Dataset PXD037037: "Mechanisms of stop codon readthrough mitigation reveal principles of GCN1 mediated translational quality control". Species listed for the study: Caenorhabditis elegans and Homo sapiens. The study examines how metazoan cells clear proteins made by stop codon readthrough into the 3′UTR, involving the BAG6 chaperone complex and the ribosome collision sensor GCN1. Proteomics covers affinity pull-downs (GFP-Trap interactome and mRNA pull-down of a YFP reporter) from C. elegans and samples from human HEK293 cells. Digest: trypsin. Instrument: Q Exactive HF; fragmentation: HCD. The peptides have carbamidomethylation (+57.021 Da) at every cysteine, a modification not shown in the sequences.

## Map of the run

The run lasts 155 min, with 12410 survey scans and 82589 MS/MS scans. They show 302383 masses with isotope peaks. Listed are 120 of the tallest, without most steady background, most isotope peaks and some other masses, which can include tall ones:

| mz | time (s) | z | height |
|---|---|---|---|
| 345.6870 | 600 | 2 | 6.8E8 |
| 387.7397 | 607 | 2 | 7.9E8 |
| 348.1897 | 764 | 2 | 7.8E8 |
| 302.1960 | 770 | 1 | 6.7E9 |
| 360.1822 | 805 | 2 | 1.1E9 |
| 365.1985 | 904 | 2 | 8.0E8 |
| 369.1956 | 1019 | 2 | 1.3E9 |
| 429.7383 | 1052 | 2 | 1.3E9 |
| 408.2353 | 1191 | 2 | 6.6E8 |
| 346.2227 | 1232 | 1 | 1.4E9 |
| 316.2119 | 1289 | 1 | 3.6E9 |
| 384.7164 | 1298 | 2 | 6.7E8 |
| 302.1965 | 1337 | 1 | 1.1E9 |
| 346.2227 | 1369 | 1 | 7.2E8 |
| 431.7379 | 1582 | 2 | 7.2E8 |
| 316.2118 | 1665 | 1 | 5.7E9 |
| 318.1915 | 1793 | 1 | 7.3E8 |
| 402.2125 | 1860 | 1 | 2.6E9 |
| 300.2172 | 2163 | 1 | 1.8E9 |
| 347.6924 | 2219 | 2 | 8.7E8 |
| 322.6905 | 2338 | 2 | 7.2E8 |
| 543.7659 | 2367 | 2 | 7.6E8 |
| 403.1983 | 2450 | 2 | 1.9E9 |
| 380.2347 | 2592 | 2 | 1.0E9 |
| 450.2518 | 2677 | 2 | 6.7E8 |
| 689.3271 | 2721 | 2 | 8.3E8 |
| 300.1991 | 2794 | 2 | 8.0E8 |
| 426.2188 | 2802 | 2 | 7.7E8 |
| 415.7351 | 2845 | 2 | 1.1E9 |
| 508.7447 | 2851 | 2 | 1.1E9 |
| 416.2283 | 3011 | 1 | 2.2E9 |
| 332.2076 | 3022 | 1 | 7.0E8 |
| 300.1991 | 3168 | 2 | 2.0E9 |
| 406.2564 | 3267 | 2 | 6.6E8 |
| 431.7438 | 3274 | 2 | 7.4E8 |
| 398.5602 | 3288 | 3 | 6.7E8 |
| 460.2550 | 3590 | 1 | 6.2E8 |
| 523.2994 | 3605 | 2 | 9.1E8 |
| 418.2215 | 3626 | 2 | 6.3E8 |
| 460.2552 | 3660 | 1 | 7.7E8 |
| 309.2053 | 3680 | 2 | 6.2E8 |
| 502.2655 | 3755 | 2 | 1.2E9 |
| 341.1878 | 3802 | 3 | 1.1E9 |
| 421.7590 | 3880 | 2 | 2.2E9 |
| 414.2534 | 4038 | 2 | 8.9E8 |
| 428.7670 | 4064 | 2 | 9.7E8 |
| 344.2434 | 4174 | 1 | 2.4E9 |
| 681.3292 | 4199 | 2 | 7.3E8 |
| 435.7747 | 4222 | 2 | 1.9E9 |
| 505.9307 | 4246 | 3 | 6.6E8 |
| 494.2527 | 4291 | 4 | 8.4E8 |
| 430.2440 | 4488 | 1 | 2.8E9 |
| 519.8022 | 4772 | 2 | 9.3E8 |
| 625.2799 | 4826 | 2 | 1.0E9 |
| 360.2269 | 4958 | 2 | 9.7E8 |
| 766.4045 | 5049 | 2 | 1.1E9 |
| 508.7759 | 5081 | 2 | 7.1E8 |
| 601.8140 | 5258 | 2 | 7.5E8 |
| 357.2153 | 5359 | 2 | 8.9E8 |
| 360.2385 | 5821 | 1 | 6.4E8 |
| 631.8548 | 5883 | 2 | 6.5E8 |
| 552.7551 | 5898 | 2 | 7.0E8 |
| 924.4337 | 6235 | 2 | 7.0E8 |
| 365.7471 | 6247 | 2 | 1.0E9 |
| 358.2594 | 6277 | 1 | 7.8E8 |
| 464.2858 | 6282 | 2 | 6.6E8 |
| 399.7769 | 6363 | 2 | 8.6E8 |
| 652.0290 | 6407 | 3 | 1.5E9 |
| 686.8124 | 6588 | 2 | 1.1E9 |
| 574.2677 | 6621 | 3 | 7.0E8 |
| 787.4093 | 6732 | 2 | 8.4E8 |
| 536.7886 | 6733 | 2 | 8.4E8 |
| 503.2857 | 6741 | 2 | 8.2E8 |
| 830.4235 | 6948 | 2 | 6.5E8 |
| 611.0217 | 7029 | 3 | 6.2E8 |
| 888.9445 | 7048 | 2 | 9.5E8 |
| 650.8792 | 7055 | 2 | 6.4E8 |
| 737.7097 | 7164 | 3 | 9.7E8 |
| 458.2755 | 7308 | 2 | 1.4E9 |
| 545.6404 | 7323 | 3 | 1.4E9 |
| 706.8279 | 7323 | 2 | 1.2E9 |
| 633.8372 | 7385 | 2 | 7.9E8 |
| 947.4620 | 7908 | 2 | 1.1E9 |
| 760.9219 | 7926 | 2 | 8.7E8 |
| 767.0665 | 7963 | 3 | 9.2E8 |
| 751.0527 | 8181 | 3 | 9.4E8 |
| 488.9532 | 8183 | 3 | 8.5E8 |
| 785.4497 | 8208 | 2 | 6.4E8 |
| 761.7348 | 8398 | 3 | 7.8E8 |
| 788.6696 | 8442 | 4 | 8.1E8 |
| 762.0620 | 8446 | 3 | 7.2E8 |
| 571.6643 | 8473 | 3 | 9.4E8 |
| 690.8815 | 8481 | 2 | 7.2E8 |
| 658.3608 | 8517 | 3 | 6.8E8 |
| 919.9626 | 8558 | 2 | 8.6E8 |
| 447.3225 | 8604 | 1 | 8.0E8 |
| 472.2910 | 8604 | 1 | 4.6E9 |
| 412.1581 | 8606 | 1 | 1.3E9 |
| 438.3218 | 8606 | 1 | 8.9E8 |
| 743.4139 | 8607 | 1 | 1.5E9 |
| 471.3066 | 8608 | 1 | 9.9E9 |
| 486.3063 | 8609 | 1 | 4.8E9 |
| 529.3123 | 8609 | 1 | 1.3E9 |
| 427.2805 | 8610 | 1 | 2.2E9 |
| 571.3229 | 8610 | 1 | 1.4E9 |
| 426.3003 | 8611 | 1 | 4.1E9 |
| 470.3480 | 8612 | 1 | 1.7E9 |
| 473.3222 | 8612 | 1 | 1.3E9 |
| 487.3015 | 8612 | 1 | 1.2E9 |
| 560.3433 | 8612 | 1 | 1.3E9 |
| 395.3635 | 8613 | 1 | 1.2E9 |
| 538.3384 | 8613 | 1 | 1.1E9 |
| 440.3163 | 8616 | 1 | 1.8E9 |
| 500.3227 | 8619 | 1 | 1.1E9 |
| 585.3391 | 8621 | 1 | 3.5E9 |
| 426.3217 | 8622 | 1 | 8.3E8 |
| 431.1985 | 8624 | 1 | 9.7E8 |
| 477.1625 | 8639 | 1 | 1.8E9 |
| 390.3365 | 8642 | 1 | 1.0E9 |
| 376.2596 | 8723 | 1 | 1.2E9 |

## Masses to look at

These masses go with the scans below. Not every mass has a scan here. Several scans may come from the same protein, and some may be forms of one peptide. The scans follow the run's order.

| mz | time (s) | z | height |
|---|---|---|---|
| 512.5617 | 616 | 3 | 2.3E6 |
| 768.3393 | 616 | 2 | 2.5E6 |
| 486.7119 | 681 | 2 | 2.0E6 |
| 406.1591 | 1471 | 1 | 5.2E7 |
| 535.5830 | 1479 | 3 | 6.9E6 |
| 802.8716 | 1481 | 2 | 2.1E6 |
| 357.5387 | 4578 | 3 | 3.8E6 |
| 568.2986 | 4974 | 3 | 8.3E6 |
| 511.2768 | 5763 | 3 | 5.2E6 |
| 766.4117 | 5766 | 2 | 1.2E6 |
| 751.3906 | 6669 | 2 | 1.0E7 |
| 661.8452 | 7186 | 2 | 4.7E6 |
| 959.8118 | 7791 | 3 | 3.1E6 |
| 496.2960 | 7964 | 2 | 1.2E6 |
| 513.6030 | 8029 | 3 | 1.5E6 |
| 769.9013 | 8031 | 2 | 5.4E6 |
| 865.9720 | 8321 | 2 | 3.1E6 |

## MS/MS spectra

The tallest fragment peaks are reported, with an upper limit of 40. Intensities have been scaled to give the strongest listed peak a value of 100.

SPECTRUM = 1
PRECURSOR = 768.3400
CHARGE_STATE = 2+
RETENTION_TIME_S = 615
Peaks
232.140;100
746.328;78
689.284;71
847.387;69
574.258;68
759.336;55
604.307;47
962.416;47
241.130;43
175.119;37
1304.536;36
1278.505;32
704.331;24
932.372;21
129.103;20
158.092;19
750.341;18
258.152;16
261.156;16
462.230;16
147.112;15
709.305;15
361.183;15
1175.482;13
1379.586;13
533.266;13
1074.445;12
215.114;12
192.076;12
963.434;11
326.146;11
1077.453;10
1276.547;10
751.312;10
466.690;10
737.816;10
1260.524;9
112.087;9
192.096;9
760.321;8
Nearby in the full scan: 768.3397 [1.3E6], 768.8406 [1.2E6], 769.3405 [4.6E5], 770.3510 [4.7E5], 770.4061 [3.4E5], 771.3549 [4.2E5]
Labelled peaks: 175.12 is y(1); 232.14 is y(2); 361.18 is y(3); 462.23 is y(4); 533.27 is y(5); 604.31 is y(6); 847.39 is y(8); 962.42 is y(9); 1077.45 is y(10); 1278.51 is y(12); 258.15 is b(2); 574.26 is b(5); 689.28 is b(6); 932.37 is b(8); 466.69 is b(8)^2+; 1074.45 is b(10); 1175.48 is b(11); 1304.54 is b(12); 158.09 is y(1)-NH3; 215.11 is y(2)-NH3; 1260.52 is y(12)-H2O; 709.31 is y(13)-NH3^2+; 241.13 is b(2)-NH3; 1276.55 is a(12); 759.34 is precursor-H2O^2+; 112.09 is imm. R-NH3
Sequence: TRSNDDNEAATEGR (99%)
Source protein: AO13 ankyrin (unc-44, Q17343)

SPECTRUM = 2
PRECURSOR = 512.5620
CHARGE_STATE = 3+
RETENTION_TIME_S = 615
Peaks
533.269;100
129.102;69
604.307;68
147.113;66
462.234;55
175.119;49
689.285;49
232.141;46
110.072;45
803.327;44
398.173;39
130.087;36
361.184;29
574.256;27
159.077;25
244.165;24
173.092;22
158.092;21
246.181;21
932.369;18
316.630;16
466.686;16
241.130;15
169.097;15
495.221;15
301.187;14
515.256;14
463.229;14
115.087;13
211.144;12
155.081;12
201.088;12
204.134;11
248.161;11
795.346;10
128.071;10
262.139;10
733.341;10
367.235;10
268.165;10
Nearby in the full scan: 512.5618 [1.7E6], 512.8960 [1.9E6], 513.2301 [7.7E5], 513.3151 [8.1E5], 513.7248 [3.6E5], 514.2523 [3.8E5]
Same neutral mass as scan 1, in a different charge state and at about the same time. The peaks in common include scan 1's b(8), b(8)^2+, y(1), y(2), y(3), y(4), y(5) and y(6).
Labelled peaks: 175.12 is y(1); 232.14 is y(2); 361.18 is y(3); 462.23 is y(4); 533.27 is y(5); 604.31 is y(6); 733.34 is y(7); 574.26 is b(5); 689.29 is b(6); 803.33 is b(7); 932.37 is b(8); 466.69 is b(8)^2+; 158.09 is y(1)-NH3; 515.26 is y(5)-H2O; 241.13 is b(2)-NH3; 155.08 is internal-AT-H2O; 173.09 is internal-AT; 201.09 is internal-EA
Sequence: TRSNDDNEAATEGR (99%)
Source protein: AO13 ankyrin (unc-44, Q17343)

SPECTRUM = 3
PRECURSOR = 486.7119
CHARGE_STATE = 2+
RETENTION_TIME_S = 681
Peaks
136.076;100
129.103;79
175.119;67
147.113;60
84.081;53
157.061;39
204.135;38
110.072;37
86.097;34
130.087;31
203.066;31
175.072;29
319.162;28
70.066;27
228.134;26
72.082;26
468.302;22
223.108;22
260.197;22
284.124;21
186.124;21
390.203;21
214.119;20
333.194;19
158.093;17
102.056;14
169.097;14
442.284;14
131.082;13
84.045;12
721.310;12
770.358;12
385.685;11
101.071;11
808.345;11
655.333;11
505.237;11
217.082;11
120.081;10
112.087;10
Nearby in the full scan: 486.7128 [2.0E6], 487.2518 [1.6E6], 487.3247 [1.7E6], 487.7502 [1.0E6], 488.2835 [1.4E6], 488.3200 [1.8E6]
Labelled peaks: 147.11 is y(1); 333.19 is y(2); 655.33 is y(5); 770.36 is y(6); 385.69 is y(6)^2+; 203.07 is b(2); 129.10 is y(1)-H2O; 130.09 is y(1)-NH3; 175.07 is a(2); 84.05 is imm. Q-NH3; 84.08 is imm. K-NH3; 101.07 is imm. Q; 110.07 is imm. H
Sequence: SDDGQHWK (98%)
Source protein: AO13 ankyrin (unc-44, Q17343)

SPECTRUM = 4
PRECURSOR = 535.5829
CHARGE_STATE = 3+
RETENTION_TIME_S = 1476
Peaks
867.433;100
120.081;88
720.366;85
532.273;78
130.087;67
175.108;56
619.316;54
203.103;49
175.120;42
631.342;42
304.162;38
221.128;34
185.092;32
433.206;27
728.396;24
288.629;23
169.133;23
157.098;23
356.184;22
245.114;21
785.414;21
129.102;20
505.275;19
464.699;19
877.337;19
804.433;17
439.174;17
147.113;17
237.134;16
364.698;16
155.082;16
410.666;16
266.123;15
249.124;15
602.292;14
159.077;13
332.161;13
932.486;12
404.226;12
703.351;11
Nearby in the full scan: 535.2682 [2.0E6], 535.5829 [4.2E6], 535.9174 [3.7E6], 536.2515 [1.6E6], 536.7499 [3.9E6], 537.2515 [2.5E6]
Labelled peaks: 175.12 is y(1); 304.16 is y(2); 433.21 is y(3); 532.27 is y(4); 631.34 is y(5); 728.40 is y(6); 364.70 is y(6)^2+; 785.41 is y(7); 237.13 is b(2); 245.11 is b(4)^2+; 288.63 is b(5)^2+; 410.67 is b(7)^2+; 877.34 is b(8); 439.17 is b(8)^2+; 356.18 is b(3)-H2O
Sequence: HVHDSEDGPVVEER (99%)
Source protein: AO13 ankyrin (unc-44, Q17343)

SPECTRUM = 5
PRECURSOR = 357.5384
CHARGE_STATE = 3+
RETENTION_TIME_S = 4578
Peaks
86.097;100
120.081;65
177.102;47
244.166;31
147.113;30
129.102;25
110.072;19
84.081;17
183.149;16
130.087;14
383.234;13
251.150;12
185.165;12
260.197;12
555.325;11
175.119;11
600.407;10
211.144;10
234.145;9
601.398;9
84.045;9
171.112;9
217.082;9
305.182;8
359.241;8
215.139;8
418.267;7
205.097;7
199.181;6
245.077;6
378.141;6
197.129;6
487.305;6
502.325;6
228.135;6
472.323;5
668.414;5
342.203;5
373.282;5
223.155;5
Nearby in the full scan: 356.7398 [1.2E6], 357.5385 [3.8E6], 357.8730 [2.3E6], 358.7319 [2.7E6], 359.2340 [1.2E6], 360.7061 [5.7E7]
Labelled peaks: 147.11 is y(1); 234.15 is y(2); 305.18 is y(3); 418.27 is y(4); 555.33 is y(5); 668.41 is y(6); 383.23 is y(7)^2+; 205.10 is b(2); 129.10 is y(1)-H2O; 130.09 is y(1)-NH3; 177.10 is a(2); 183.15 is internal-PL-CO; 211.14 is internal-PL; 223.16 is internal-LH-CO; 251.15 is internal-LH; 84.08 is imm. K-NH3; 86.10 is imm. L/I; 110.07 is imm. H; 120.08 is imm. F
Sequence: GFTPLHLASK (99%)
Source protein: AO13 ankyrin (unc-44, Q17343)

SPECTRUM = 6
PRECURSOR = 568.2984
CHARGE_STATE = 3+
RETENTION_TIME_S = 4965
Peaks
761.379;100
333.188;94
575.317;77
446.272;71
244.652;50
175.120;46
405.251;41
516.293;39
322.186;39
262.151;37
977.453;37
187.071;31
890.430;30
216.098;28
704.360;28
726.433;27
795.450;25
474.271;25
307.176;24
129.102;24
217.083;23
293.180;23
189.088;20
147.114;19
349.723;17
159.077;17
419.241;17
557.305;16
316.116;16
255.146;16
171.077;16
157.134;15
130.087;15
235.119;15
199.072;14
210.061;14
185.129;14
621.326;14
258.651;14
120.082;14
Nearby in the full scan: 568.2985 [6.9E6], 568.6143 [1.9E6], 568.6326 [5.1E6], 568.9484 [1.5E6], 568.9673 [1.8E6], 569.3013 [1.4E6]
Labelled peaks: 175.12 is y(1); 262.15 is y(2); 333.19 is y(3); 446.27 is y(4); 575.32 is y(5); 704.36 is y(6); 761.38 is y(7); 890.43 is y(8); 977.45 is y(9); 185.13 is b(2); 322.19 is b(3); 419.24 is b(4); 516.29 is b(5); 258.65 is b(5)^2+; 307.18 is b(6)^2+; 726.43 is b(7); 557.31 is y(5)-H2O; 795.45 is b(8)-H2O; 157.13 is a(2); 159.08 is internal-AS; 187.07 is internal-EG; 189.09 is internal-SE-CO; 199.07 is internal-SE-H2O; 217.08 is internal-SE; 235.12 is internal-HP; 316.12 is internal-EGE; 405.25 is internal-PPPL; 621.33 is internal-PPPLSE
Sequence: LAHPPPLSEGEELASR (99%)
Source protein: AO13 ankyrin (unc-44, Q17343)

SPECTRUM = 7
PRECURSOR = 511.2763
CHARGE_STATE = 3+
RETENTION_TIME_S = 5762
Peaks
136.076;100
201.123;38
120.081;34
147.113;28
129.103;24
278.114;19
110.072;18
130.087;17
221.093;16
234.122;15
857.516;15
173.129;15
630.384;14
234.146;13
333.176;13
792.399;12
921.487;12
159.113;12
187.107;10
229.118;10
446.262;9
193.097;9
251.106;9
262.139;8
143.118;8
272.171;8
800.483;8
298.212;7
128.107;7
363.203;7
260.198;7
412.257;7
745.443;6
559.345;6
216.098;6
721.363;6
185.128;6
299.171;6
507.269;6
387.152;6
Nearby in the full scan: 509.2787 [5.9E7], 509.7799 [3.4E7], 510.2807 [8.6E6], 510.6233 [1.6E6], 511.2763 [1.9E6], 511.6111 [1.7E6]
Labelled peaks: 147.11 is y(1); 234.15 is y(2); 745.44 is y(7); 201.12 is b(2); 129.10 is y(1)-H2O; 130.09 is y(1)-NH3; 173.13 is a(2); 298.21 is internal-AIL; 110.07 is imm. H; 120.08 is imm. F
Sequence: VTNTSFHAILDVSK (90%)
Source protein: SHSP domain-containing protein (CELE_Y55F3BR.6, A0A1I6CMC9)

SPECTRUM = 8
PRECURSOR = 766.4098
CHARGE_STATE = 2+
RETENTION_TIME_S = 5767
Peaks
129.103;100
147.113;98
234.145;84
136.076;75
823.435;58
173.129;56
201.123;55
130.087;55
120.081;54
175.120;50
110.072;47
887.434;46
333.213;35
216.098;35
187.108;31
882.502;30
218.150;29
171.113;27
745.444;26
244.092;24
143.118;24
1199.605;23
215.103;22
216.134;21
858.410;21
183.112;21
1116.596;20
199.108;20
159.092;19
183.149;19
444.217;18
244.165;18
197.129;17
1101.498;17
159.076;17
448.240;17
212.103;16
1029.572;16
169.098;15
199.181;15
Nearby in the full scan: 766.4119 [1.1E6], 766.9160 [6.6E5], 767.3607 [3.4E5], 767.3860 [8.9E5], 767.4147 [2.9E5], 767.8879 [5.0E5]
The same neutral mass as scan 7, in a different charge state and at about the same time. Recurring here: scan 7's b(2), y(1), y(2) and y(7).
Labelled peaks: 147.11 is y(1); 234.15 is y(2); 333.21 is y(3); 448.24 is y(4); 745.44 is y(7); 882.50 is y(8); 1029.57 is y(9); 1116.60 is y(10); 201.12 is b(2); 858.41 is b(8); 1199.61 is b(11); 129.10 is y(1)-H2O; 130.09 is y(1)-NH3; 216.13 is y(2)-H2O; 183.11 is b(2)-H2O; 173.13 is a(2); 169.10 is internal-VS-H2O; 187.11 is internal-VS; 215.10 is internal-DV; 216.10 is internal-TN; 110.07 is imm. H; 120.08 is imm. F
Sequence: VTNTSFHAILDVSK (99%)
Source protein: SHSP domain-containing protein (CELE_Y55F3BR.6, A0A1I6CMC9)

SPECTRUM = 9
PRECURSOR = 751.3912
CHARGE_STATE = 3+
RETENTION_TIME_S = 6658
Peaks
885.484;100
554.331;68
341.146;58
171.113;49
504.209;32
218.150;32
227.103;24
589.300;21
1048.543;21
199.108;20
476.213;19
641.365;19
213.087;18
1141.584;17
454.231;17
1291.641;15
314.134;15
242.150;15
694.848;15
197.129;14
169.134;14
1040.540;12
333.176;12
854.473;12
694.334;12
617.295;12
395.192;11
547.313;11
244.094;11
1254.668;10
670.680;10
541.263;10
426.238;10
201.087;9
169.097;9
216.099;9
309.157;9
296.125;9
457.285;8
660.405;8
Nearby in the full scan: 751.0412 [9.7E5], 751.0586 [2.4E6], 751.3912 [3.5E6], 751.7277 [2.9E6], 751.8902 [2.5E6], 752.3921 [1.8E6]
Labelled peaks: 218.15 is y(2); 333.18 is y(3); 547.31 is y(5); 854.47 is y(8); 1040.54 is y(10); 1141.58 is y(11); 1254.67 is y(12); 670.68 is y(19)^3+; 171.11 is b(2); 242.15 is b(3); 244.09 is internal-ADG; 296.13 is internal-PES-H2O; 314.13 is internal-PES; 541.26 is internal-PESVQ
Sequence: AVAPESVQSQLTADGHLTIDAK with an M+1 precursor (85%)
Source protein: SHSP domain-containing protein (CELE_Y55F3BR.6, A0A1I6CMC9)

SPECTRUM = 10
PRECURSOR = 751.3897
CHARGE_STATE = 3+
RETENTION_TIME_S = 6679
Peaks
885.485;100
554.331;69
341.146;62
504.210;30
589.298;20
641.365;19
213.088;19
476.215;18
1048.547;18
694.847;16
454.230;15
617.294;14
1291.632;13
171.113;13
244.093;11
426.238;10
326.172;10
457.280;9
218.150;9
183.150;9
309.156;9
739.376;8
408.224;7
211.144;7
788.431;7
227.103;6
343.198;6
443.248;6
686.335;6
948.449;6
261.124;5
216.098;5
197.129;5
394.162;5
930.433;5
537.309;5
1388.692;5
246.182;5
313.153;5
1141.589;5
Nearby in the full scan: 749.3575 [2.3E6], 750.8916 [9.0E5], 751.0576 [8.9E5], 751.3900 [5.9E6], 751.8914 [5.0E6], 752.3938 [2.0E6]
Labelled peaks: 218.15 is y(2); 1141.59 is y(11); 171.11 is b(2)
Sequence: AVAPESVQSQLTADGHLTIDAK with an M+1 precursor (30%); alternatively AVAPESVQSQ(deam)LTADGHLTIDAK (15%); alternatively AVAPESVQ(deam)SQLTADGHLTIDAK (10%)
Source protein: SHSP domain-containing protein (CELE_Y55F3BR.6, A0A1I6CMC9), if the peptide is right

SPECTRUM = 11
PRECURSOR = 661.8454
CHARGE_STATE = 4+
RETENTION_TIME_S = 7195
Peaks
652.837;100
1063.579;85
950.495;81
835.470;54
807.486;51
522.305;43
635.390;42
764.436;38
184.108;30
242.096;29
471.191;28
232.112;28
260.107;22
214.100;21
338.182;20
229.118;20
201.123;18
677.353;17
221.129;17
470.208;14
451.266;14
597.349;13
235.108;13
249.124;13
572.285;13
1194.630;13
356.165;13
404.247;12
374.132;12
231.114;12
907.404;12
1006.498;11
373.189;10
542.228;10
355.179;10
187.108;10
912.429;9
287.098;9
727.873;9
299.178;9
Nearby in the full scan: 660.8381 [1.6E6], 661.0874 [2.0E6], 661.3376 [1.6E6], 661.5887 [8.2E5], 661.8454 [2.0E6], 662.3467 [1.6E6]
Labelled peaks: 1006.50 is y(9); 572.29 is y(10)^2+; 677.35 is y(12)^2+; 727.87 is y(13)^2+; 912.43 is b(9)
Sequence: APVDDVTVDYLTPLHVAAHCGHVR with an M+2 precursor (60%)
Source protein: AO13 ankyrin (unc-44, Q17343), if the peptide is right

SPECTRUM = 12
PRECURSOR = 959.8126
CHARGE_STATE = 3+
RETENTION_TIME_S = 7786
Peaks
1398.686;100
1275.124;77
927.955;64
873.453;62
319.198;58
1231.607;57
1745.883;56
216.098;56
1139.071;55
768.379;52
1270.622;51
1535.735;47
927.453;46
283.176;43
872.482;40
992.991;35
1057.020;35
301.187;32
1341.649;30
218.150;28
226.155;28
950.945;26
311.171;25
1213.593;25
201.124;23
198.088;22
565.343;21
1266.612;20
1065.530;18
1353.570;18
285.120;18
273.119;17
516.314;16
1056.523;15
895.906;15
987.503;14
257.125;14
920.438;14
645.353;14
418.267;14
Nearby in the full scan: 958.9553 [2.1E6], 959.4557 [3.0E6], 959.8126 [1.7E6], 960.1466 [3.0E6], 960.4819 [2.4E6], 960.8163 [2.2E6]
Labelled peaks: 516.31 is y(4); 645.35 is y(5); 872.48 is y(7); 987.50 is y(8); 1213.59 is y(10); 1270.62 is y(11); 1341.65 is y(12); 1398.69 is y(13); 1535.74 is y(14); 768.38 is y(14)^2+; 1745.88 is y(16); 873.45 is y(16)^2+; 1065.53 is y(19)^2+; 1139.07 is y(20)^2+; 1231.61 is y(22)^2+; 1275.12 is y(23)^2+; 216.10 is b(3); 992.99 is y(18)-NH3^2+; 1056.52 is y(19)-H2O^2+; 1057.02 is y(19)-NH3^2+; 1266.61 is y(23)-NH3^2+; 198.09 is b(3)-H2O; 311.17 is b(4)-H2O; 201.12 is internal-SI; 257.13 is internal-QQ; 273.12 is internal-SGQ
Sequence: AGSISGQFQQQPLHGAGPEDNLEELVR (99%)
Source protein: AO13 ankyrin (unc-44, Q17343)

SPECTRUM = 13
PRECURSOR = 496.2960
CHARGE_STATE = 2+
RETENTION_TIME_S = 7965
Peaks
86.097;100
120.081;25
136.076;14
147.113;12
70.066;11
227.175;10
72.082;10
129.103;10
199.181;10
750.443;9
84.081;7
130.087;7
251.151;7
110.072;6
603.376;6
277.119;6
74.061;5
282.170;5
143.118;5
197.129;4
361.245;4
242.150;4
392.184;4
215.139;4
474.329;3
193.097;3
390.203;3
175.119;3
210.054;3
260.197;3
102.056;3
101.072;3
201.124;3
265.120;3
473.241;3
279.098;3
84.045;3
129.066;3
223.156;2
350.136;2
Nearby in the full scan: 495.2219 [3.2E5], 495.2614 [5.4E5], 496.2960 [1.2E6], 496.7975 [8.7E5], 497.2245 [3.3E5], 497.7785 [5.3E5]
Labelled peaks: 147.11 is y(1); 260.20 is y(2); 361.25 is y(3); 474.33 is y(4); 603.38 is y(5); 750.44 is y(6); 129.07 is b(2); 242.15 is b(3); 129.10 is y(1)-H2O; 130.09 is y(1)-NH3; 101.07 is a(2); 197.13 is internal-LT-H2O; 215.14 is internal-LT; 277.12 is internal-FE; 390.20 is internal-LFE; 74.06 is imm. T; 84.05 is imm. E-H2O; 84.08 is imm. K-NH3; 86.10 is imm. L/I; 102.06 is imm. E; 120.08 is imm. F
Sequence: AGLFELTIK (99%)
Source protein: Mediator of RNA polymerase II transcription subunit 21 (CELE_Y49F6C.8, Q9TYJ3)

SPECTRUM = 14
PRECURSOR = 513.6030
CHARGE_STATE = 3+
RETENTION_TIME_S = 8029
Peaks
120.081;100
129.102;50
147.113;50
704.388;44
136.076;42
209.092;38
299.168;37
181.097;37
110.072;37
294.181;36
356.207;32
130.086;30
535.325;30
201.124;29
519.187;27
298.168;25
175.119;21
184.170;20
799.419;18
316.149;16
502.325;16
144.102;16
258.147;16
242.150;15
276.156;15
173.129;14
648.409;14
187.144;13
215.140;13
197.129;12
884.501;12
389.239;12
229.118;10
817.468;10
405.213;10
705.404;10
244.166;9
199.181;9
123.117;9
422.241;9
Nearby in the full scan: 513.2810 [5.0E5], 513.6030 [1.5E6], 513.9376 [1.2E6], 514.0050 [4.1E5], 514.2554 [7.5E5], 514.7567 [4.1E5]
Labelled peaks: 147.11 is y(1); 294.18 is y(2); 422.24 is y(3); 535.33 is y(4); 648.41 is y(5); 519.19 is b(4); 129.10 is y(1)-H2O; 130.09 is y(1)-NH3; 405.21 is y(3)-NH3; 120.08 is imm. F
Sequence: NQM(ox)EIASTLLQFK (99%)
Source protein: AO13 ankyrin (unc-44, Q17343)

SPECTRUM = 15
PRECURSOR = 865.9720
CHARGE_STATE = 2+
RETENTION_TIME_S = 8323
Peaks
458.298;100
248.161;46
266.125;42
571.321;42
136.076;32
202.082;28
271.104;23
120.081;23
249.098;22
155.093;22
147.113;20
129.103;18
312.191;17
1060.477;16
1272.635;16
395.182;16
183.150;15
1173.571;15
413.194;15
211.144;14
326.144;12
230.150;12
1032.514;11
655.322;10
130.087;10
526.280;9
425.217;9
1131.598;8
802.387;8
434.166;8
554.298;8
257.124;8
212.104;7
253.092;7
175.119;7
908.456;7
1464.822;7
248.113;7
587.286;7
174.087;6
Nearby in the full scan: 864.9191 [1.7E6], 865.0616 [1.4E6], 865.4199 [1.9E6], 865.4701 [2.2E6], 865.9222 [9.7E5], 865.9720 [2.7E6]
Labelled peaks: 147.11 is y(1); 248.16 is y(2); 458.30 is y(4); 1464.82 is y(13); 266.13 is b(2); 413.19 is b(3); 526.28 is b(4); 655.32 is b(5); 802.39 is b(6); 1060.48 is b(9); 1173.57 is b(10); 587.29 is b(10)^2+; 1272.64 is b(11); 129.10 is y(1)-H2O; 130.09 is y(1)-NH3; 230.15 is y(2)-H2O; 248.11 is b(2)-H2O; 249.10 is b(2)-NH3; 395.18 is b(3)-H2O; 183.15 is internal-PI-CO; 211.14 is internal-PI; 312.19 is internal-PIT; 120.08 is imm. F
Sequence: HQFLEFSGNLVPITK with an M+1 precursor (99%)
Source protein: AO13 ankyrin (unc-44, Q17343)

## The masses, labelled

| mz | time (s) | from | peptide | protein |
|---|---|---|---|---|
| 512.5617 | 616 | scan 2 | TRSNDDNEAATEGR | unc-44 |
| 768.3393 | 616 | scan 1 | TRSNDDNEAATEGR | unc-44 |
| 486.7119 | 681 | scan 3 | SDDGQHWK | unc-44 |
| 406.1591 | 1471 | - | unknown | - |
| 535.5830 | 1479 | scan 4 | HVHDSEDGPVVEER | unc-44 |
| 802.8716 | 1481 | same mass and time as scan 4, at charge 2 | HVHDSEDGPVVEER | unc-44 |
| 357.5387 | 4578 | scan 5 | GFTPLHLASK | unc-44 |
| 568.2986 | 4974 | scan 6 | LAHPPPLSEGEELASR | unc-44 |
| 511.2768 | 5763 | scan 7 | VTNTSFHAILDVSK | SHSP domain-containing protein (A0A1I6CMC9) |
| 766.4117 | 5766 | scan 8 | VTNTSFHAILDVSK | SHSP domain-containing protein (A0A1I6CMC9) |
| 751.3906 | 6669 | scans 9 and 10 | AVAPESVQSQLTADGHLTIDAK with an M+1 precursor | SHSP domain-containing protein (A0A1I6CMC9) |
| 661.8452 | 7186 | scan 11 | APVDDVTVDYLTPLHVAAHCGHVR with an M+2 precursor (uncertain) | unc-44, if the peptide is right |
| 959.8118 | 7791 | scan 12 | AGSISGQFQQQPLHGAGPEDNLEELVR | unc-44 |
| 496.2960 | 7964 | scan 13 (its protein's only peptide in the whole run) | AGLFELTIK | Mediator of RNA polymerase II transcription subunit 21 (Q9TYJ3) (rests on one peptide) |
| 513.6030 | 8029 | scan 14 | NQM(ox)EIASTLLQFK | unc-44 |
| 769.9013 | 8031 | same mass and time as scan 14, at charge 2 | NQM(ox)EIASTLLQFK | unc-44 |
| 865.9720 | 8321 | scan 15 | HQFLEFSGNLVPITK with an M+1 precursor | unc-44 |

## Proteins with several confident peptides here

- Scans 1, 2, 3, 4, 5, 6, 12, 14 and 15: 8 peptides of AO13 ankyrin (unc-44, Q17343). These scans cover residues 557-566, 634-646, 937-963, 1054-1069, 1106-1113, 1393-1407, 1430-1443 and 1682-1695 of its 6994 residues. Scan 11 may belong here too.
- Scans 7, 8 and 9: 2 peptides of SHSP domain-containing protein (CELE_Y55F3BR.6, A0A1I6CMC9). These scans cover residues 149-162 and 206-227 of its 253 residues. Scan 10 may belong here too.